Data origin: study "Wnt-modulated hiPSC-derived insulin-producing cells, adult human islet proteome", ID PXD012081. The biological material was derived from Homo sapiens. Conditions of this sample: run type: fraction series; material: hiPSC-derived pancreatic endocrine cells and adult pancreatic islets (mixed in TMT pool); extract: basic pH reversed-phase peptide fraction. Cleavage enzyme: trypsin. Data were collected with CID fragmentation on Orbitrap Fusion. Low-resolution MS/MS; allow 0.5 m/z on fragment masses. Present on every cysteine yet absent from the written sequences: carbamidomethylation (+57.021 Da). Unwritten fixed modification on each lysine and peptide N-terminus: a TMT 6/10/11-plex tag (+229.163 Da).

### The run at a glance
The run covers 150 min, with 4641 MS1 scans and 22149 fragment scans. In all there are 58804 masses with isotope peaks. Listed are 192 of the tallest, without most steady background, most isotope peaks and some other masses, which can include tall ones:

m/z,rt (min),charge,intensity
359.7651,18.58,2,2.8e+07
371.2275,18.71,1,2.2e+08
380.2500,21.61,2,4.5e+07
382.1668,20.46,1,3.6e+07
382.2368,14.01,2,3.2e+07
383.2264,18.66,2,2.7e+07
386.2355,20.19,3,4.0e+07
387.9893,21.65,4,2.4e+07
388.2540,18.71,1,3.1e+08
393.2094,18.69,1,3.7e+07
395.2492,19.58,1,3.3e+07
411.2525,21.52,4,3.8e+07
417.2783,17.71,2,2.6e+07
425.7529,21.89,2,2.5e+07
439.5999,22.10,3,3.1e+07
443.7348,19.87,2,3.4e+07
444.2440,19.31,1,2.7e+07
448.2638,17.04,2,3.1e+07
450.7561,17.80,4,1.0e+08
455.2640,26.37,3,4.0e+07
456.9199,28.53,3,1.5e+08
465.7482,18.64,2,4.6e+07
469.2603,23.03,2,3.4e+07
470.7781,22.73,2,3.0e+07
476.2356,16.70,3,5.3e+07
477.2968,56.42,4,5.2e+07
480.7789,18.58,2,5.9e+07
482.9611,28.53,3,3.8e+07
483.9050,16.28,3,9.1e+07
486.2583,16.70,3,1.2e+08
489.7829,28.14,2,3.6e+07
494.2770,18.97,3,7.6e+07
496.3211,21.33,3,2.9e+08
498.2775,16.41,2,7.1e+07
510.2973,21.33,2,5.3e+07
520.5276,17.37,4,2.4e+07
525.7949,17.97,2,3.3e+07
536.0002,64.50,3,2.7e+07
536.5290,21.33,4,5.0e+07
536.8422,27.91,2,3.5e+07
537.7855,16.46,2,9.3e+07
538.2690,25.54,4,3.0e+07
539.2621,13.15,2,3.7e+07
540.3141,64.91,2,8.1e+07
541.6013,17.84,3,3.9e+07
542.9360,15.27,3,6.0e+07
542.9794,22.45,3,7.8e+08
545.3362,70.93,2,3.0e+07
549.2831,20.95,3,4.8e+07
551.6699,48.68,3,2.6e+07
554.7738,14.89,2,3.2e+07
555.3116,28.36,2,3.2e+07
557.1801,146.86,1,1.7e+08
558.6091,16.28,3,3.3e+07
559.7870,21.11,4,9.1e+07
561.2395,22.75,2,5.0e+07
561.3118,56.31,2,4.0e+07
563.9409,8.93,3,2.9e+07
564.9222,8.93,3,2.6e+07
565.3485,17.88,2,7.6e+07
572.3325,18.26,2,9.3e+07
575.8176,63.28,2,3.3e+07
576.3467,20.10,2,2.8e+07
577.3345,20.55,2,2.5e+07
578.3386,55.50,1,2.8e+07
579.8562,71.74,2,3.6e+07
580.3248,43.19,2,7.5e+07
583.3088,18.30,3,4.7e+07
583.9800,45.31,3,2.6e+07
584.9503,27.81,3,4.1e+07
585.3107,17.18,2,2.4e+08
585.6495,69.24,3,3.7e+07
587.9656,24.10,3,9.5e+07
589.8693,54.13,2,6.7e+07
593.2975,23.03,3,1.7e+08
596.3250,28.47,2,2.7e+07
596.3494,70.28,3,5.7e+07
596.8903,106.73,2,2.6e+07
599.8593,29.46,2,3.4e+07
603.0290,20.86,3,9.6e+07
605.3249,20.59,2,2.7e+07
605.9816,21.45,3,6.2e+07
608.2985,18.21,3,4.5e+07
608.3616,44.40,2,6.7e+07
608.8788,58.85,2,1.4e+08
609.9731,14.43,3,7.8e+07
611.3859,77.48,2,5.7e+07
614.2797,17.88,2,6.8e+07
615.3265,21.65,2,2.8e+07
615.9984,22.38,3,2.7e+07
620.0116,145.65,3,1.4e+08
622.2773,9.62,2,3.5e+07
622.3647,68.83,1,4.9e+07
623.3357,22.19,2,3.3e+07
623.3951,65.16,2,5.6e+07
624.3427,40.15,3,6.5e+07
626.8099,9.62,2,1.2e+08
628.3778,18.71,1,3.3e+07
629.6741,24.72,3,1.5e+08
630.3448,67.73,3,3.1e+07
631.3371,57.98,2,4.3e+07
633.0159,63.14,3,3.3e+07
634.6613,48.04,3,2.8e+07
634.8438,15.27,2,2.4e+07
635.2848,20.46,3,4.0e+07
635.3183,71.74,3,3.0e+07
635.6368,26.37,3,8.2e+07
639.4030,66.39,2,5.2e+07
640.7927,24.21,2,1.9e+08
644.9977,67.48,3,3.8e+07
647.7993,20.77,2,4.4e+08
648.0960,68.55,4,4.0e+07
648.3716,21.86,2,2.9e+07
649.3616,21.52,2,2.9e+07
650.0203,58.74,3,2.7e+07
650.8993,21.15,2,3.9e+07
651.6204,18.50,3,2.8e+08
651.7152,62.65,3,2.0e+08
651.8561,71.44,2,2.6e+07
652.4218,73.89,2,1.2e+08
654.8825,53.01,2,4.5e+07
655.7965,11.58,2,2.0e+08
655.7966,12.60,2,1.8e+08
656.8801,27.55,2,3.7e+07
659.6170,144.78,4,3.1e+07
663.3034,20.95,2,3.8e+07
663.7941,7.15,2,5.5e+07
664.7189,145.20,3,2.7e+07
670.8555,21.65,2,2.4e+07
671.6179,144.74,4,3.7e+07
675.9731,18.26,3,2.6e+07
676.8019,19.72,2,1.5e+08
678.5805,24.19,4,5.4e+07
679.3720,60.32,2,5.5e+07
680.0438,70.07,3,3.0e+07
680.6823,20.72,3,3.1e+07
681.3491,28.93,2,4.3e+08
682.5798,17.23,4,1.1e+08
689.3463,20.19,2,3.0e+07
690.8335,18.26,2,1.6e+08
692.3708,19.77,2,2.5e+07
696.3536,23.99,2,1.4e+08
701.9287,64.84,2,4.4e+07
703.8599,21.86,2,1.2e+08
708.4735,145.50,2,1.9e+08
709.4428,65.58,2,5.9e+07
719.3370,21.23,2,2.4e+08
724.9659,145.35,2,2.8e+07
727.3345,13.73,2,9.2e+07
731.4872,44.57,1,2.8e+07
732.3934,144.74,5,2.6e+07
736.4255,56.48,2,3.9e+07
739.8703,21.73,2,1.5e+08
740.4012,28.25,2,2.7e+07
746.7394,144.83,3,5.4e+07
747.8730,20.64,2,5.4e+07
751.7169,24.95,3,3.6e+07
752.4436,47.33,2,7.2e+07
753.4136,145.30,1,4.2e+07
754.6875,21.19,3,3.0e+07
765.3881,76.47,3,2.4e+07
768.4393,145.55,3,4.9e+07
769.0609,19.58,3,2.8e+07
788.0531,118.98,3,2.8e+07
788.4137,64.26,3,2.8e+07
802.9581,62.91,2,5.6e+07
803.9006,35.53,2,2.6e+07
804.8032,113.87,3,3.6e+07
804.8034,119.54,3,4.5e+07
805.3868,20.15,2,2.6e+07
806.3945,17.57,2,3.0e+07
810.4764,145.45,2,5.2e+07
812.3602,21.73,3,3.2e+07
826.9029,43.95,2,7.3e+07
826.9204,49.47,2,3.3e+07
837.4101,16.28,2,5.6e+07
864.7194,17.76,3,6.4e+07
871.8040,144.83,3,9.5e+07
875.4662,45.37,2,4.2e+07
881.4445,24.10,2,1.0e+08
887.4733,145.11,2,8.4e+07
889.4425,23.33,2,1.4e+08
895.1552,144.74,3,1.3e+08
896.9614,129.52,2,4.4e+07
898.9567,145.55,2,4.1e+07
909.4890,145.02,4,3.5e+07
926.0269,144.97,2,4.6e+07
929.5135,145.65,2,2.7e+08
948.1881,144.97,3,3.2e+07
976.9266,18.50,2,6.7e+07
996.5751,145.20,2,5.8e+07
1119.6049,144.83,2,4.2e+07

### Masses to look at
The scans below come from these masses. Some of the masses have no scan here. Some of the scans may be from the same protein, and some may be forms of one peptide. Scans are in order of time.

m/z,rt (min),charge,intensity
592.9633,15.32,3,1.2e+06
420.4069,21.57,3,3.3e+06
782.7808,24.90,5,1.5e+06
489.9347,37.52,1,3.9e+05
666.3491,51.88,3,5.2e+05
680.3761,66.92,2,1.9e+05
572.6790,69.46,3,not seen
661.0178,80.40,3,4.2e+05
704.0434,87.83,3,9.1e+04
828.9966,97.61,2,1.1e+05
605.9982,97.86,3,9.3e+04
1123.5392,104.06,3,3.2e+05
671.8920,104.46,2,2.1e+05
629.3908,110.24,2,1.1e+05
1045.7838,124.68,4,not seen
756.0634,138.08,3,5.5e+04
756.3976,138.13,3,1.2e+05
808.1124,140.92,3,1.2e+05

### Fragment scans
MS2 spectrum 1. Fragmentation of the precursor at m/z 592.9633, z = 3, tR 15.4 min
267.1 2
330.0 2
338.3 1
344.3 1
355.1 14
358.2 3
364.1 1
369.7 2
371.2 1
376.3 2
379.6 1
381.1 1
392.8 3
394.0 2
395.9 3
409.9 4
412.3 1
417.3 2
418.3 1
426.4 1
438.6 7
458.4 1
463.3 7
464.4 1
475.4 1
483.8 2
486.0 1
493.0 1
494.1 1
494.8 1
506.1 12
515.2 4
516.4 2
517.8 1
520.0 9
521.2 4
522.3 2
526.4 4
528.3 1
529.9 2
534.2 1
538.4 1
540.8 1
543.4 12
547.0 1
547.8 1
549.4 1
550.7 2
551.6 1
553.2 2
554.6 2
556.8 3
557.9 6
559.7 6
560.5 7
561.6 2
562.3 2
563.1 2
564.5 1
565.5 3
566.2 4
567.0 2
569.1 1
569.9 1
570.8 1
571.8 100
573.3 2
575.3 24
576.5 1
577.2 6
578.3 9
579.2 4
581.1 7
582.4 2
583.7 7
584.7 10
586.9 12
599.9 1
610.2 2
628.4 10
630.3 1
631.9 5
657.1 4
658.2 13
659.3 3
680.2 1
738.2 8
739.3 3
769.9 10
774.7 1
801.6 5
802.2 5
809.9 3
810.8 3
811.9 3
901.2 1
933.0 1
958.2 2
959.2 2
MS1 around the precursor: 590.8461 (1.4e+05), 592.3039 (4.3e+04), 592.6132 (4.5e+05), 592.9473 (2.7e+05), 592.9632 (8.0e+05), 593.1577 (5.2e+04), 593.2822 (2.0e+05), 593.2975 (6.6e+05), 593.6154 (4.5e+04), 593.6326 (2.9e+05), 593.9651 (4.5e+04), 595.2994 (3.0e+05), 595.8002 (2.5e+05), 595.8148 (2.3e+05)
Likeliest peptide: AREEAM[Oxidation]TDLPAGDR
Posterior probability: 99%
From: Death domain-containing protein CRADD (CRADD, P78560)
Marked peaks:
y5	515.2
b8²⁺	575.3
y6	628.4
b9²⁺	631.9

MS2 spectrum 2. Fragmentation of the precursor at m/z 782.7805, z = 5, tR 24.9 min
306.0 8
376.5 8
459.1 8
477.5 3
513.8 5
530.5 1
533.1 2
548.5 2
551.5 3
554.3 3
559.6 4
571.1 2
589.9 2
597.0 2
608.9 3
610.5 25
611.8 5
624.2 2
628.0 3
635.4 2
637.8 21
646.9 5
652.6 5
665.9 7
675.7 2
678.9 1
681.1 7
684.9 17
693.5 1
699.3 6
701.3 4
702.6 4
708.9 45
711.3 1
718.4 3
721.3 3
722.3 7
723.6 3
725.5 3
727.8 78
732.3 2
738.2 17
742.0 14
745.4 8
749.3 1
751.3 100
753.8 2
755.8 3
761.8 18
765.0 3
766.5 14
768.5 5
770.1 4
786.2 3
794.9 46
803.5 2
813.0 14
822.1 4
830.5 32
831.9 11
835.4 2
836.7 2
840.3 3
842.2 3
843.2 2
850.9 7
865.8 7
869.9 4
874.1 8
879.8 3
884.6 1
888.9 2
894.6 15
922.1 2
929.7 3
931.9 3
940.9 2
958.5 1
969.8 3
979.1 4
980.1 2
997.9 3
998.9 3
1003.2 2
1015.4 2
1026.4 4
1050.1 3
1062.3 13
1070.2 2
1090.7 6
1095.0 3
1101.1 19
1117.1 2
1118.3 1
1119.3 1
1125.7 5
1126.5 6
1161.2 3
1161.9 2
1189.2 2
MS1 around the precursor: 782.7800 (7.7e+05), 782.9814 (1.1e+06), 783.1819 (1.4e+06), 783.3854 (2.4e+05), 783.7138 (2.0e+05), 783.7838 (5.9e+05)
Likeliest peptide: LKTDNAGDQHGGGGGGGGGAGAAGGGGGGENYDDPHK
Posterior probability: 99%
From: Heterogeneous nuclear ribonucleoprotein L (HNRNPL, P14866)
Marked peaks:
y3²⁺	306.0
b4²⁺	459.1
y3	610.5
b8²⁺	637.8
b19³⁺	684.9
y4	725.5
b21³⁺	727.8
y12²⁺	738.2
b22³⁺	751.3
y13²⁺ or y26-H2O³⁺	766.5
y14²⁺	794.9
b25³⁺	813.0
y15²⁺	830.5
b26³⁺	831.9
y5	840.3
y17²⁺	894.6
b20²⁺	1062.3
b21²⁺	1090.7
y24²⁺ or b34³⁺	1101.1

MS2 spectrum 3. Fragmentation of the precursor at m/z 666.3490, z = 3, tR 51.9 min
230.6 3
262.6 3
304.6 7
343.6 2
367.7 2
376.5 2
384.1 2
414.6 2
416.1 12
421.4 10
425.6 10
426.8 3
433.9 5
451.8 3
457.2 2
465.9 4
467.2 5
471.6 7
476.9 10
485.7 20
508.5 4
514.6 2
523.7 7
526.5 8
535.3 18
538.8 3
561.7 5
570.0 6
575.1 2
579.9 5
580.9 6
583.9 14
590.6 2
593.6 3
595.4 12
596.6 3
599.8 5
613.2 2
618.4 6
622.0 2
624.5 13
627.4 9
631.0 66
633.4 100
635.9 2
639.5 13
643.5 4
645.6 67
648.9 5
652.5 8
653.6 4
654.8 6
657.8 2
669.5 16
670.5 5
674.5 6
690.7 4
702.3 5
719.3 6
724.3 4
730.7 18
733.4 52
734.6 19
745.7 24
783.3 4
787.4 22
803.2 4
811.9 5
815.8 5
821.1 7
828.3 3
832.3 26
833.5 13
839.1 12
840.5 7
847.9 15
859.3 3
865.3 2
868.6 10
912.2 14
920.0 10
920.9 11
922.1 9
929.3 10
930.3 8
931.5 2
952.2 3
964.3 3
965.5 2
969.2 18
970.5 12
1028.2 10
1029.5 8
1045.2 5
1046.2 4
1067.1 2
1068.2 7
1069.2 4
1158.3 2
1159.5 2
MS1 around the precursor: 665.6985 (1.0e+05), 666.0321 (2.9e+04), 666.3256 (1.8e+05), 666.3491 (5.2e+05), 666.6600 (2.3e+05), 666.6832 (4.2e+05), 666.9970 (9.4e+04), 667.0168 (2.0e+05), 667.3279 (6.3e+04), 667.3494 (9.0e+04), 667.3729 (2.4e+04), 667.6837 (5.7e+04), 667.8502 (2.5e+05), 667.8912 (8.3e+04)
Likeliest peptide: IAGM[Oxidation]DPVVHSALQEER
Posterior probability: 99%
From: 4'-phosphopantetheine phosphatase (PANK4, Q9NVE7)
Marked peaks:
y8²⁺	485.7
b4	618.4
b5	733.4
y7	832.3
b14²⁺	847.9
b15²⁺	912.2
b7	929.3

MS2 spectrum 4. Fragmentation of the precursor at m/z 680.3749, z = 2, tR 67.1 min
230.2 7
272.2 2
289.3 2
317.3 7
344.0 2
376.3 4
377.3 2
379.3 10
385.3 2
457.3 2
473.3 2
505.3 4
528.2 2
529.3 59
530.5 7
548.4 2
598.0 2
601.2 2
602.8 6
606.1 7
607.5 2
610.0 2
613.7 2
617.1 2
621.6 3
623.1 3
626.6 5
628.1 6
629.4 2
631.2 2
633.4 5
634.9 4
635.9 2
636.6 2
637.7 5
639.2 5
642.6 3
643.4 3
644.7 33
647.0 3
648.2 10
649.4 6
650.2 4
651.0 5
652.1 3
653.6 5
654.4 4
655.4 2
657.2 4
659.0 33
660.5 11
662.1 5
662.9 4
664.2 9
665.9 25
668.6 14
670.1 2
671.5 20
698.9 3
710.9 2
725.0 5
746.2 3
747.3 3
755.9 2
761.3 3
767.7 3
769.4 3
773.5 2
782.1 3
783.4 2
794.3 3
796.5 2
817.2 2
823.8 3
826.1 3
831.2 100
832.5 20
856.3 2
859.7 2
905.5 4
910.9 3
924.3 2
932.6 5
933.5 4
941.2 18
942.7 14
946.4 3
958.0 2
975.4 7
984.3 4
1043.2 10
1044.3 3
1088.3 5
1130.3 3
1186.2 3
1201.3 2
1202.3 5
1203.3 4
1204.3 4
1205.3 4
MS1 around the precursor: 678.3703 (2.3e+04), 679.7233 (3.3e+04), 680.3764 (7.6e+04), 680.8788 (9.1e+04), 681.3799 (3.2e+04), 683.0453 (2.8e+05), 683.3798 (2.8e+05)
Likeliest peptide: SPDPVSYIPR
Posterior probability: 95%
From: UDP-glucuronosyltransferase 1A6 (UGT1A6, P19224)
Marked peaks:
y2	272.2
a1	289.3
y3	385.3
b3	529.3
b3 13C	530.5
y4	548.4
parent-H2O²⁺	671.5
b6-H2O	794.3
y7	831.2
y8	946.4
b7	975.4
y9	1043.2
y9 13C	1044.3

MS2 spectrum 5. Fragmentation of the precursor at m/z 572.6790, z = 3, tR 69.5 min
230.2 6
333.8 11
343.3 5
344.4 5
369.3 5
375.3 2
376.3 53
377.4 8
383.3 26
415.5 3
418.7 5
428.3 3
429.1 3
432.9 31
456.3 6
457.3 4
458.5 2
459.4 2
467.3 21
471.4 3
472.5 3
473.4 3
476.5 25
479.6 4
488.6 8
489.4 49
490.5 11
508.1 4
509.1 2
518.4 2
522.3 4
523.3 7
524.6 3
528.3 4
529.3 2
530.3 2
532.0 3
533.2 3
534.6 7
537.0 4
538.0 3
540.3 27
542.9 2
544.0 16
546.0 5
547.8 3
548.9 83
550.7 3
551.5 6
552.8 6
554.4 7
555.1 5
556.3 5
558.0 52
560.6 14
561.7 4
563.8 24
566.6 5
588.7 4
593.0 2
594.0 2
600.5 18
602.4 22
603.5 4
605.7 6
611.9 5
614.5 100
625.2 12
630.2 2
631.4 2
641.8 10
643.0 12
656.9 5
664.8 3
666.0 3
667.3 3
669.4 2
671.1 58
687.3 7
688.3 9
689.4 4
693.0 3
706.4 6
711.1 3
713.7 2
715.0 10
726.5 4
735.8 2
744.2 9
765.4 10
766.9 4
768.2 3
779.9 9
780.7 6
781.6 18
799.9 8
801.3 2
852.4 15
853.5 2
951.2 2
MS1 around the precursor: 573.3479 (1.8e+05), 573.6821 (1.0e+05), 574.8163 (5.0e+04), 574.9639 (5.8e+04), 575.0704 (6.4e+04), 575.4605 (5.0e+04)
Likeliest peptide: NHGQVVSYLLK
Posterior probability: 99%
From: Ankyrin repeat domain-containing protein 40 (ANKRD40, Q6AI12)
Marked peaks:
b4²⁺	333.8
y1	376.3
y1 13C	377.4
b5²⁺ or y4²⁺	383.3
b6²⁺	432.9
b7-H2O²⁺ or y6-H2O²⁺	467.3
y6²⁺ or b7²⁺	476.5
y2	489.4
y2 13C	490.5
b8-H2O²⁺	548.9
b8²⁺	558.0
y3	602.4
y3 13C	603.5
b9²⁺	614.5
b10²⁺	671.1
y4 or b5	765.4
y5	852.4
y5 13C	853.5

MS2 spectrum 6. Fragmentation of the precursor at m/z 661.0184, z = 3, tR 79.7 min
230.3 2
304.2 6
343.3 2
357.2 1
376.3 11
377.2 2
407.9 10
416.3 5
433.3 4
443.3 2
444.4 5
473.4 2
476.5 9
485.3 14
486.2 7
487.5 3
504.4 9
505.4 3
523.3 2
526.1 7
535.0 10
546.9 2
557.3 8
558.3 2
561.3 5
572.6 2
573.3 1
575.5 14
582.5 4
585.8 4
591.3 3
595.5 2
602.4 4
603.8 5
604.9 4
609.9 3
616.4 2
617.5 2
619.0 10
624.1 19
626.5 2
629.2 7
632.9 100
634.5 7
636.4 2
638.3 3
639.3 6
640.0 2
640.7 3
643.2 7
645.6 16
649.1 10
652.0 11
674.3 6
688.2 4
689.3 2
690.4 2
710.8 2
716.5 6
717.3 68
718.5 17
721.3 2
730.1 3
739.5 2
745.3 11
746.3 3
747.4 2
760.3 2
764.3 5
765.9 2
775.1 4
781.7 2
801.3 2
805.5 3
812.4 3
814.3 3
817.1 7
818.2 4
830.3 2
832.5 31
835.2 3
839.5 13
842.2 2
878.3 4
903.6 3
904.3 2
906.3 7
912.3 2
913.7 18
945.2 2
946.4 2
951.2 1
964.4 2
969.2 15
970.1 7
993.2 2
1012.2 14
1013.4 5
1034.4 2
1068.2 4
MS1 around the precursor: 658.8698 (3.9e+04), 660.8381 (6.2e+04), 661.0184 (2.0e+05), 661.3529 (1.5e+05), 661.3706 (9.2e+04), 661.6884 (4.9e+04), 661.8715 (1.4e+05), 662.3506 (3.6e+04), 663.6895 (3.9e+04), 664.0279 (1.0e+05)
Against scan 3, the neutral mass is about 15.99 Da lighter. Recurring here: scan 3's y7 and y8²⁺. Shifted by that mass, divided by the ion's charge: that scan's b4 to 602.4, b5 to 717.3, b14²⁺ to 839.5.
Likeliest peptide: IAGMDPVVHSALQEER
Posterior probability: 99%
From: 4'-phosphopantetheine phosphatase (PANK4, Q9NVE7)
Marked peaks:
y2	304.2
b6²⁺ or y7-H2O²⁺	407.9
a3	443.3
y8²⁺	485.3
y13³⁺	504.4
y9²⁺	535.0
y4	561.3
b9²⁺ or y10-H2O²⁺	575.5
b4	602.4
b10²⁺	619.0
y11²⁺	632.9
y5	674.3
b5	717.3
b5 13C	718.5
y6	745.3
y6 13C	746.3
y7	832.5
b14²⁺	839.5
y8	969.2
y8 13C	970.1

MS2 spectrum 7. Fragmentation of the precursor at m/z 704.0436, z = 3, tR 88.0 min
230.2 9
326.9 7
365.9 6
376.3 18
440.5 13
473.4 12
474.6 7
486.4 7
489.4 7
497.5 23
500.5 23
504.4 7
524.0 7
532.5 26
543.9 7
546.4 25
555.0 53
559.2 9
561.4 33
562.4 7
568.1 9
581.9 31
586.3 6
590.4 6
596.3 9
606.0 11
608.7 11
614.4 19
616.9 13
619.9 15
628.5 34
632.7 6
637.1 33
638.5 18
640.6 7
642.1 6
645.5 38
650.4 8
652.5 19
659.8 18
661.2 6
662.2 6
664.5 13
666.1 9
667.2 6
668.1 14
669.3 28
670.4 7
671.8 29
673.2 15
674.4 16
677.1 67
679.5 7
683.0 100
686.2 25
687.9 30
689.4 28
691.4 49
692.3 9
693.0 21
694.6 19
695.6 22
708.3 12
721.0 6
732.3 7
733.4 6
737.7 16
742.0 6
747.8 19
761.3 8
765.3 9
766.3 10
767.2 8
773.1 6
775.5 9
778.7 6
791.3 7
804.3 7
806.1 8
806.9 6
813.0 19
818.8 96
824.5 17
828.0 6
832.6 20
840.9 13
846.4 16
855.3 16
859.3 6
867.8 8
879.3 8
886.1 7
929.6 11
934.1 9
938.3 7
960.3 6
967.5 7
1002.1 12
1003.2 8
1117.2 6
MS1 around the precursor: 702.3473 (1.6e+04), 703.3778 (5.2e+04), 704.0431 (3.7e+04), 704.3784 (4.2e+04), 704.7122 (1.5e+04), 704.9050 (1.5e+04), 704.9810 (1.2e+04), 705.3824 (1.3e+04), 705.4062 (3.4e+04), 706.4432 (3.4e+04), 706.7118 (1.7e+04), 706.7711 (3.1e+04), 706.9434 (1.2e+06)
Likeliest peptide: AITHLNNN[Deamidated]FM[Oxidation]FGQK
Posterior probability: 55%
Close rivals: AITHLNN[Deamidated]NFM[Oxidation]FGQK (25%); AITHLN[Deamidated]NNFM[Oxidation]FGQK (15%)
From: Heterogeneous nuclear ribonucleoprotein L (HNRNPL, P14866)
Marked peaks, taking the likeliest candidate:
y1	376.3
b6²⁺	440.5
y2-H2O	486.4
b7²⁺	497.5
y2	504.4
b8²⁺	555.0
y7²⁺	559.2
y3	561.4
y3 13C	562.4
b9²⁺	628.5
b4	652.5
y4-NH3	691.4
y4-NH3 13C	692.3
b10-H2O²⁺	693.0
y4	708.3
b5	765.3
b11²⁺	775.5
y5	855.3

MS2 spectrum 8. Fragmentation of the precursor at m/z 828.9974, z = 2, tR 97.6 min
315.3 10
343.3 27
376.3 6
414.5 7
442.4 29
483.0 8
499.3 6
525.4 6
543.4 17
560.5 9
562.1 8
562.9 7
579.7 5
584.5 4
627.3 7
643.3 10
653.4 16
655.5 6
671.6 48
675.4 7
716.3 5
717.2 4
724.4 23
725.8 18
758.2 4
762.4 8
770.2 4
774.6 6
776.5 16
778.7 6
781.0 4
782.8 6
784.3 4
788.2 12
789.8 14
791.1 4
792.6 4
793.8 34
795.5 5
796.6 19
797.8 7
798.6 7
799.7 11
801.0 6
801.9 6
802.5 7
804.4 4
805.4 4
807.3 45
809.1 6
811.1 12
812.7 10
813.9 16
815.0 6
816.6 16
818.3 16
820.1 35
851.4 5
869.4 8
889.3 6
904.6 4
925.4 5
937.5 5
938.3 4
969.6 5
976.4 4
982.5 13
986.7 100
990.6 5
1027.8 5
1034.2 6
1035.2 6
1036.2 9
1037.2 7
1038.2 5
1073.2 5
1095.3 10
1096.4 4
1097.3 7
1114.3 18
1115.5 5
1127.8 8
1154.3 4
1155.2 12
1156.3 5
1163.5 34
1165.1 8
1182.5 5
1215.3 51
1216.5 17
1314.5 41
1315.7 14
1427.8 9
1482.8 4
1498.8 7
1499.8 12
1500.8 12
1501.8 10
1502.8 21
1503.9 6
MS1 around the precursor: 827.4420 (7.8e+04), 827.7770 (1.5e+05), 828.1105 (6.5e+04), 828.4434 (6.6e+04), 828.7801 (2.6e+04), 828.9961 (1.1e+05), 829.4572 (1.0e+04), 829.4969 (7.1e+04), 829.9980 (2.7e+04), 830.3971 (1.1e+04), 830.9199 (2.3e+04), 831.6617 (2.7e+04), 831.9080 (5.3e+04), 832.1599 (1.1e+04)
Likeliest peptide: LVTQPTLLSATAGR
Posterior probability: 99%
From: AT-rich interactive domain-containing protein 3B (ARID3B, Q8IVW6)
Marked peaks:
a1	315.3
b1	343.3
a2	414.5
b2	442.4
b3-H2O	525.4
b3	543.4
y6	562.1
a4	643.3
b4-H2O	653.4
b4	671.6
y7	675.4
parent-H2O²⁺	820.1
b6-H2O	851.4
b6	869.4
y10-NH3	969.6
b7	982.5
y10	986.7
y12	1215.3
y12 13C	1216.5
y13	1314.5
b13	1482.8

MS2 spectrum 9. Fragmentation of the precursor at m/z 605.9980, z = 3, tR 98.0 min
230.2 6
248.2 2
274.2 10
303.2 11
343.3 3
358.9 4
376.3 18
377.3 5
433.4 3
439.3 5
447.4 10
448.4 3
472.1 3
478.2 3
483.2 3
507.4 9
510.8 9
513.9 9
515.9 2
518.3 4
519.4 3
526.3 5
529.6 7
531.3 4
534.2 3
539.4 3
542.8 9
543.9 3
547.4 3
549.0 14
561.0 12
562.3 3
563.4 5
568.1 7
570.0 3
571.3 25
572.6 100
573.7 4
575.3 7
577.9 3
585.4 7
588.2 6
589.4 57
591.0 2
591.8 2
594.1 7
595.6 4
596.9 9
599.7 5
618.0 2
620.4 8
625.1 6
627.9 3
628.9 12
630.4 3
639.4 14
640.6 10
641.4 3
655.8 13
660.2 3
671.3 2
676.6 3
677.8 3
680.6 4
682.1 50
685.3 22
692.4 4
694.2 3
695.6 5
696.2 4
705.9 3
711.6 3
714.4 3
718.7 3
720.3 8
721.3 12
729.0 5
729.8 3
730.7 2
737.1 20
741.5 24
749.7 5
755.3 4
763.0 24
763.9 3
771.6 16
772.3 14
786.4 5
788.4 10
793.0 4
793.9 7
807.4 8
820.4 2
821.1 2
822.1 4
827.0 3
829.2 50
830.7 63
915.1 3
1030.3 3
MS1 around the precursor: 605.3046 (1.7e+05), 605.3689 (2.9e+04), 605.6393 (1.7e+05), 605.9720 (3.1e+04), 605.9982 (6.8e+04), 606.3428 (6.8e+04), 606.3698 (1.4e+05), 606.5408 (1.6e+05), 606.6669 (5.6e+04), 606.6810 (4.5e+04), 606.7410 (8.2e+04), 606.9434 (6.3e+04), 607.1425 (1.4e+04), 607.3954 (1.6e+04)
Likeliest peptide: LTSEQLEFIHDVR
Posterior probability: 90%
From: Transcription regulator protein BACH2 (BACH2, Q9BYV9)
Marked peaks:
y2	274.2
b1	343.3
y4	526.3
b3	531.3
b8²⁺	589.4
y5	639.4
b11-H2O²⁺	763.0
b11²⁺	772.3
y6	786.4
b5	788.4

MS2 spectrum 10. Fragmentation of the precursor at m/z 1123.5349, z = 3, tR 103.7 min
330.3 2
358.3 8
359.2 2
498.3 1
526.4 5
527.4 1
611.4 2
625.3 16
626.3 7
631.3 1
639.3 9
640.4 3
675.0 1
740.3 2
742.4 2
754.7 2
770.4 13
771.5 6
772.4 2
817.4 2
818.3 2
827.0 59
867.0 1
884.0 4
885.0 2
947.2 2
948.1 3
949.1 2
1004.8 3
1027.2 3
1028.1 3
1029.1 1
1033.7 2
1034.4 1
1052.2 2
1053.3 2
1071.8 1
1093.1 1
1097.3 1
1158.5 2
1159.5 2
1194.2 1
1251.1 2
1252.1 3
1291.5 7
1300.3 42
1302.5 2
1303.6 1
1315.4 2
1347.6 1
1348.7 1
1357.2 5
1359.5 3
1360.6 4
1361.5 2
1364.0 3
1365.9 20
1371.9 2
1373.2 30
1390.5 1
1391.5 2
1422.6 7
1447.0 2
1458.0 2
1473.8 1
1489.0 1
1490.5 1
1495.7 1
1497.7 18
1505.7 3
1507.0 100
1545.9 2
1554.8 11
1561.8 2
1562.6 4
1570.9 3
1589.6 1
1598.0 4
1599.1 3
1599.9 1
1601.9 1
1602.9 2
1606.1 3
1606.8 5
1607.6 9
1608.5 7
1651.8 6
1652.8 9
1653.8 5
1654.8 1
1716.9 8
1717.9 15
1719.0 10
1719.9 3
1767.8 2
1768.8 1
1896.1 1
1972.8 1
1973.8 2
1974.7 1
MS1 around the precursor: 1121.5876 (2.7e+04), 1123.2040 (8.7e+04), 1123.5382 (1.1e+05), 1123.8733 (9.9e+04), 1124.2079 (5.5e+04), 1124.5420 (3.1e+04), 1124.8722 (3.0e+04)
Likeliest peptide: QPAIMPGQ[Deamidated]SYGLEDGSCSYKDFSESR
Posterior probability: 85%
Close rivals: something else (15%)
From: Heterogeneous nuclear ribonucleoprotein L (HNRNPL, P14866)
Marked peaks:
b1	358.3
b1 13C	359.2
b3	526.4
b3 13C	527.4
a4	611.4
y5	625.3
y5 13C	626.3
b4	639.3
b4 13C	640.4
y6	740.3
b5	770.4
b5 13C	771.5
y13²⁺	884.0
y16²⁺	1033.7
y18²⁺	1158.5
y21²⁺	1300.3
b11	1360.6
b11 13C	1361.5
y22²⁺	1365.9
b25²⁺	1598.0
y12	1651.8
b14	1717.9
b14 13C	1719.0

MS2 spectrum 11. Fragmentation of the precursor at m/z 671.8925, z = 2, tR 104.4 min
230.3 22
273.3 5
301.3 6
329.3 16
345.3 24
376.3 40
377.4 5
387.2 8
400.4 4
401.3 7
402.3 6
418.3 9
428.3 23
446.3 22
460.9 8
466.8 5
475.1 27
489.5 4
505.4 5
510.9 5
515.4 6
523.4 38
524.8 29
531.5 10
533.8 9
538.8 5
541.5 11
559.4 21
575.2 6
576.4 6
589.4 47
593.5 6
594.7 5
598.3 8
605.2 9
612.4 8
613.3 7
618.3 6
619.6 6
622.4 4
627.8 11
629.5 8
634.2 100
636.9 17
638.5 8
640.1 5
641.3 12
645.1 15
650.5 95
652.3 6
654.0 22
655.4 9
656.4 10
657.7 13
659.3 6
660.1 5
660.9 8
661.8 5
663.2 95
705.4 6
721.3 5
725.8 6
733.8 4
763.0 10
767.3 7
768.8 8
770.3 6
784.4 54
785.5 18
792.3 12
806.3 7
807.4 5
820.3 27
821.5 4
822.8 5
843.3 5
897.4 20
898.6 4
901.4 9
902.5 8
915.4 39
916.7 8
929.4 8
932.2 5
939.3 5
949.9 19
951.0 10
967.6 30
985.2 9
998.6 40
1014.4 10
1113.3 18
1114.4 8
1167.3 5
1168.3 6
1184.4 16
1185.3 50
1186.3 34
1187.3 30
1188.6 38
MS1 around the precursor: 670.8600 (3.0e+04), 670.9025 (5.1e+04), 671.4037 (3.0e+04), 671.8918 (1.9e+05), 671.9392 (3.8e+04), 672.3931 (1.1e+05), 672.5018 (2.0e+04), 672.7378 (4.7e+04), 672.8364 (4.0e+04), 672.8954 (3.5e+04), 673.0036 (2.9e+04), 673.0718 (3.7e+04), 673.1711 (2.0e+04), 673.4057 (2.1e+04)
Likeliest peptide: DTLNFFK
Posterior probability: 95%
From: UDP-glucuronosyltransferase 1A6 (UGT1A6, P19224)
Marked peaks:
b1	345.3
y1	376.3
y1 13C	377.4
a2	418.3
b2-H2O	428.3
b2	446.3
y2-H2O	505.4
y2	523.4
a3	531.5
b3	559.4
b4-H2O	655.4
b4-NH3	656.4
parent-H2O²⁺	663.2
y4	784.4
y4 13C	785.5
b5	820.3
b5 13C	821.5
b6	967.6
y6	998.6

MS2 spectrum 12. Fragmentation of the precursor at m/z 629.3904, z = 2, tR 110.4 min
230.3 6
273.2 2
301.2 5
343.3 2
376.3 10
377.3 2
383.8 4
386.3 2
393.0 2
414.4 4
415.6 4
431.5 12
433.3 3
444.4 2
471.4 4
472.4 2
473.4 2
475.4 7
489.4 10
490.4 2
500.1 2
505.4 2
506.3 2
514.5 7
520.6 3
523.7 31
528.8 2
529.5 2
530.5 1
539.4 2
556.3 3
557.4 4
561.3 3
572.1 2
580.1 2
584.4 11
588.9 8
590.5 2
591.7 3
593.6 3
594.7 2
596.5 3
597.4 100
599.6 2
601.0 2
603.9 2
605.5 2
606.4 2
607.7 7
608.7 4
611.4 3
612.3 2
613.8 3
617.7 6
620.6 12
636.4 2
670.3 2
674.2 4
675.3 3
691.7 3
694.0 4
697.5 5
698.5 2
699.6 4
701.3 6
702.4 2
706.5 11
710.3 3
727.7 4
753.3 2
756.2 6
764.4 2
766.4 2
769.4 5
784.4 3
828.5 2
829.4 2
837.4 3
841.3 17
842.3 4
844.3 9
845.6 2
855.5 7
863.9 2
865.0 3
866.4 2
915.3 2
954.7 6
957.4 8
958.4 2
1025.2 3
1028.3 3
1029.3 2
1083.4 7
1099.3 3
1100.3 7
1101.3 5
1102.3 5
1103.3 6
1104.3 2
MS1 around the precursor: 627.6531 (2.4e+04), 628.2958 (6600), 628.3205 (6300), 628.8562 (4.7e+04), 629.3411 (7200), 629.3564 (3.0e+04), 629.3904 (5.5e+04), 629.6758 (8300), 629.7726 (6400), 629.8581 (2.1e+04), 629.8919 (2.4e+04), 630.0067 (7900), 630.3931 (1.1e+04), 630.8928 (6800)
Likeliest peptide: ALGLLSAVER
Posterior probability: 90%
From: DENN domain-containing protein 4B (DENND4B, O75064)
Marked peaks:
b1	301.2
a4	556.3
y5	561.3
b4	584.4
parent-H2O²⁺	620.6
b5	697.5
b5 13C	698.5
b6-H2O	766.4
y7-H2O	769.4
b6	784.4
b7-H2O	837.4
y8	844.3
b7	855.5
y9	957.4
y9 13C	958.4

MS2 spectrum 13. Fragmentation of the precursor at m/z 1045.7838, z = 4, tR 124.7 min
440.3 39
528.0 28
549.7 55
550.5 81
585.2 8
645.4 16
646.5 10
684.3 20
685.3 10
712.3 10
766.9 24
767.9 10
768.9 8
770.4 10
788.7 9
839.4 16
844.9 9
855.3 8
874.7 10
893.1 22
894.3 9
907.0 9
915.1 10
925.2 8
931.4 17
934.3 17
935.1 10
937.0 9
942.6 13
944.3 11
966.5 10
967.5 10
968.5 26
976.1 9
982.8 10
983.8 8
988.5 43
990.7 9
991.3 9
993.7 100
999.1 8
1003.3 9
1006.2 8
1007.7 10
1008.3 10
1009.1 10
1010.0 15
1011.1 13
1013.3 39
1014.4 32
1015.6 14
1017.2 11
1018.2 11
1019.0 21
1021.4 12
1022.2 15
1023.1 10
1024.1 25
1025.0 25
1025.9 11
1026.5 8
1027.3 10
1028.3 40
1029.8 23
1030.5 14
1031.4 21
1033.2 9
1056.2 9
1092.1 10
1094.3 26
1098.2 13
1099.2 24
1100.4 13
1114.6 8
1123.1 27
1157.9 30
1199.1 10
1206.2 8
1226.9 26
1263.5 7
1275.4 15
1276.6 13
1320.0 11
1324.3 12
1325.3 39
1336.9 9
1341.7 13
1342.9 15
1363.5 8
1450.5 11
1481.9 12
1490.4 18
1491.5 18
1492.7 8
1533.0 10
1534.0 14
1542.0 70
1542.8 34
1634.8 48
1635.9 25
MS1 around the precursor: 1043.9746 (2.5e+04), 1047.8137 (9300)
Likeliest peptide: LNVFKN[Deamidated]DQDTWDYTNPNLSGQGDPGSNPNKR
Posterior probability: 25%
Close rivals: LNVFKNDQ[Deamidated]DTWDYTNPNLSGQGDPGSNPNKR (20%); LN[Deamidated]VFKNDQDTWDYTNPNLSGQGDPGSNPNKR (15%); something else (40%)
From: Heterogeneous nuclear ribonucleoprotein L (HNRNPL, P14866), if the peptide is right
Marked peaks, taking the likeliest candidate:
b2-NH3	440.3
y8²⁺	549.7
y16-H2O²⁺	925.2
y16²⁺	934.3
b12²⁺	968.5
y17²⁺	991.3
y19²⁺	1123.1
b16²⁺	1206.2
b17²⁺	1263.5
b18²⁺	1320.0
y22²⁺	1324.3
b19²⁺	1363.5
b9	1534.0
b23²⁺	1542.0
b10	1634.8
b10 13C	1635.9

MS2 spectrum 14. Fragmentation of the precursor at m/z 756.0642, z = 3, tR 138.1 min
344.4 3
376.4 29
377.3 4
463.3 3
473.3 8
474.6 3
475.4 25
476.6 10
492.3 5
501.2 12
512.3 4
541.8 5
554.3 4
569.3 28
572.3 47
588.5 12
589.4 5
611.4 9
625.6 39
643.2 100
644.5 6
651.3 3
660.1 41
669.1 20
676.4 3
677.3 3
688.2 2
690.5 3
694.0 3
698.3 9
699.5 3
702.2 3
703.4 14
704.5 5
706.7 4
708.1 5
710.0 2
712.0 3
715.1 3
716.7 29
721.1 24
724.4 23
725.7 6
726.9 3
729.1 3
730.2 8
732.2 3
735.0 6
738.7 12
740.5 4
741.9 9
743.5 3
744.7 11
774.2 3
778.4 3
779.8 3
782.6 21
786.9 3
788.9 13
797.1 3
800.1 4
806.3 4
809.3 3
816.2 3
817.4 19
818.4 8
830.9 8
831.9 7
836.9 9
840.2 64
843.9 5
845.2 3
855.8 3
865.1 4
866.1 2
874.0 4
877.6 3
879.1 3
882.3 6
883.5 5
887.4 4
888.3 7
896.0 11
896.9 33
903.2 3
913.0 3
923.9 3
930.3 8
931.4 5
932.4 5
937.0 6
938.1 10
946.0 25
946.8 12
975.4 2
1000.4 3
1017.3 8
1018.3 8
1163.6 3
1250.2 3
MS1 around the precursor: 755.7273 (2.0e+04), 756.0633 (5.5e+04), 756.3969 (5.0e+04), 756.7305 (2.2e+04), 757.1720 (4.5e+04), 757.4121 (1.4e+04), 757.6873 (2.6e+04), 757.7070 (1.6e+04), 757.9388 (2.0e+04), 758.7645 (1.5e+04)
Likeliest peptide: YFHDDDNLSLNDLVK
Posterior probability: 99%
From: CWF19-like protein 2 (CWF19L2, Q2TBE0)
Marked peaks:
y1	376.4
y1 13C	377.3
y2	475.4
y2 13C	476.6
y3	588.5
y3 13C	589.4
b8²⁺ or y14³⁺	625.6
b9-H2O²⁺	660.1
b9²⁺	669.1
y4	703.4
y4 13C	704.5
b10-H2O²⁺	716.7
b11²⁺	782.6
y5	817.4
y5 13C	818.4
b12²⁺	840.2
b13²⁺	896.9
b14²⁺	946.0

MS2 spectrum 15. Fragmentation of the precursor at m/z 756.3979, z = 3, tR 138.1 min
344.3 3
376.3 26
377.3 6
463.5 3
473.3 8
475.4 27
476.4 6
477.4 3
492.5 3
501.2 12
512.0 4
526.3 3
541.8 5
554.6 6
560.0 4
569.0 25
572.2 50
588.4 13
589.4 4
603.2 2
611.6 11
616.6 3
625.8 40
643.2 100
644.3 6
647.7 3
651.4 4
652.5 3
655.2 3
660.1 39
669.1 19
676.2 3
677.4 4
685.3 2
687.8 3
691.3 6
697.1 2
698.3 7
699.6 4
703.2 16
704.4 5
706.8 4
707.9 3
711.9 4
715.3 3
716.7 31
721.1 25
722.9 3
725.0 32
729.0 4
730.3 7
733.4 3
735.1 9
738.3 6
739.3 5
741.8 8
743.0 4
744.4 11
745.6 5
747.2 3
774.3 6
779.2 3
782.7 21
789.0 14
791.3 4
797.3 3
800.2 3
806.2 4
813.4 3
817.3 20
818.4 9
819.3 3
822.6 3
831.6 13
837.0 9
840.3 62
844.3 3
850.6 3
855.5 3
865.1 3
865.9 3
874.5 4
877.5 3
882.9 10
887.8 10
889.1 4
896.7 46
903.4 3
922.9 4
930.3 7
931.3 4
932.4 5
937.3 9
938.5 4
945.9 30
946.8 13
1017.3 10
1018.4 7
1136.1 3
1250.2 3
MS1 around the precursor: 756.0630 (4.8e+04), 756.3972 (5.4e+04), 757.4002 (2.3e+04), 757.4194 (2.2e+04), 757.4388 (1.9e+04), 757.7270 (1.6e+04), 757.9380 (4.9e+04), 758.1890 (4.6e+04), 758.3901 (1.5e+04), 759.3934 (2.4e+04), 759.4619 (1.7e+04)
Likeliest peptide: YFHDDDNLSLNDLVK via the M+1 peak
Posterior probability: 95%
From: CWF19-like protein 2 (CWF19L2, Q2TBE0)
Marked peaks:
y1	376.3
y1 13C	377.3
y2	475.4
y2 13C	476.4
b7²⁺	569.0
y3	588.4
y3 13C	589.4
b9²⁺	669.1
b3	677.4
b11²⁺	782.7
y5	817.3
y5 13C	818.4
b12²⁺	840.3
b13²⁺	896.7
b14²⁺	945.9

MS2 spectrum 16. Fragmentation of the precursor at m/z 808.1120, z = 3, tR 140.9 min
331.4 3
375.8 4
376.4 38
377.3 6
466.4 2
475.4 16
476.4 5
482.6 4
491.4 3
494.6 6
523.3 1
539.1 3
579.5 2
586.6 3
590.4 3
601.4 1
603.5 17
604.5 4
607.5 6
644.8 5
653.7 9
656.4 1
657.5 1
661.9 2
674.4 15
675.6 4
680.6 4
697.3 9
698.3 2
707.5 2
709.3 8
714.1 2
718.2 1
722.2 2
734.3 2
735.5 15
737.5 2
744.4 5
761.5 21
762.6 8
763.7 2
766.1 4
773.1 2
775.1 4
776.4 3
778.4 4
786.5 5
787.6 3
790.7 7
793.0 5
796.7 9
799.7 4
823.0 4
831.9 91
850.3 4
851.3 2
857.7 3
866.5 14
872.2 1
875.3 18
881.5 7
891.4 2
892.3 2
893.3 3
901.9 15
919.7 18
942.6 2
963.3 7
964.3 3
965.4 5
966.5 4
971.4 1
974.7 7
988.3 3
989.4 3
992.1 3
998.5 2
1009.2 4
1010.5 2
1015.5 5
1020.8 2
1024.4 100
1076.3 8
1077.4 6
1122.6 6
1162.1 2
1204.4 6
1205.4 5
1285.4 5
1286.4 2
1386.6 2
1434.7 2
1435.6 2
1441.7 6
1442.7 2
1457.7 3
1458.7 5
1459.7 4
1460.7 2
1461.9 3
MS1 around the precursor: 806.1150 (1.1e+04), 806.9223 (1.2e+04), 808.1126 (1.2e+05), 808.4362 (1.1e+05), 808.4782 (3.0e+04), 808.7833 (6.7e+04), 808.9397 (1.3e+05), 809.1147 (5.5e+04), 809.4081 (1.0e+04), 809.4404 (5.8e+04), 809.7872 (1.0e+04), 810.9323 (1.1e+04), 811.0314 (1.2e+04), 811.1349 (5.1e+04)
Likeliest peptide: EAYEQLLQTENLSAQVK
Posterior probability: 99%
From: Lysine-specific demethylase 6A (KDM6A, O15550)
Marked peaks:
y1	376.4
y1 13C	377.3
y2	475.4
y2 13C	476.4
y3	603.5
y3 13C	604.5
b9²⁺	653.7
y4	674.4
y5	761.5
y5 13C	762.6
b12²⁺	831.9
b5	850.3
b5 13C	851.3
b13²⁺	875.3
b14-H2O²⁺ or b14-NH3²⁺	901.9
b16²⁺	1024.4
b7	1076.3
b7 13C	1077.4
b10	1434.7
b10 13C	1435.6

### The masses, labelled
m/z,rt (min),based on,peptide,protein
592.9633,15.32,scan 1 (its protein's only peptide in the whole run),AREEAM[Oxidation]TDLPAGDR,CRADD (rests on one peptide)
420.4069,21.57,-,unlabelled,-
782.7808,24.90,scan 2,LKTDNAGDQHGGGGGGGGGAGAAGGGGGGENYDDPHK,HNRNPL
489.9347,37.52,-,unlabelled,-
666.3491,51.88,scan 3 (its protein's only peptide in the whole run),IAGM[Oxidation]DPVVHSALQEER,PANK4 (rests on one peptide)
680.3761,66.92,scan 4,SPDPVSYIPR,UGT1A6
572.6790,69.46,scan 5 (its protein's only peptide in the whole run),NHGQVVSYLLK,ANKRD40 (rests on one peptide)
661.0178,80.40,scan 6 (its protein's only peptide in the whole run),IAGMDPVVHSALQEER,PANK4 (rests on one peptide)
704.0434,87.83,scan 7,AITHLNNN[Deamidated]FM[Oxidation]FGQK (site uncertain),HNRNPL
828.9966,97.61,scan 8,LVTQPTLLSATAGR,ARID3B
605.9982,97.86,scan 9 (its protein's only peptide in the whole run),LTSEQLEFIHDVR,BACH2 (rests on one peptide)
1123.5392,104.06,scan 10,QPAIMPGQ[Deamidated]SYGLEDGSCSYKDFSESR,HNRNPL
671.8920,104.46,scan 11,DTLNFFK,UGT1A6
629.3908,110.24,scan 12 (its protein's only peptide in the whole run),ALGLLSAVER,DENND4B (rests on one peptide)
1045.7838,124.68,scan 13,LNVFKN[Deamidated]DQDTWDYTNPNLSGQGDPGSNPNKR (only a guess),"HNRNPL, if the peptide is right"
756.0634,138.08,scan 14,YFHDDDNLSLNDLVK,CWF19L2
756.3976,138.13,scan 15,YFHDDDNLSLNDLVK via the M+1 peak,CWF19L2
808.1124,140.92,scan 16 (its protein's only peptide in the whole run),EAYEQLLQTENLSAQVK,KDM6A (rests on one peptide)

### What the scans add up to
- Scans 2, 7 and 10: 3 peptides of Heterogeneous nuclear ribonucleoprotein L (HNRNPL, P14866). These scans cover residues 61-97, 435-448 and 456-481 of its 589 residues. Scan 13 may belong here too.
- Scans 4 and 11: 2 peptides of UDP-glucuronosyltransferase 1A6 (UGT1A6, P19224). These scans cover residues 134-140 and 185-194 of its 532 residues.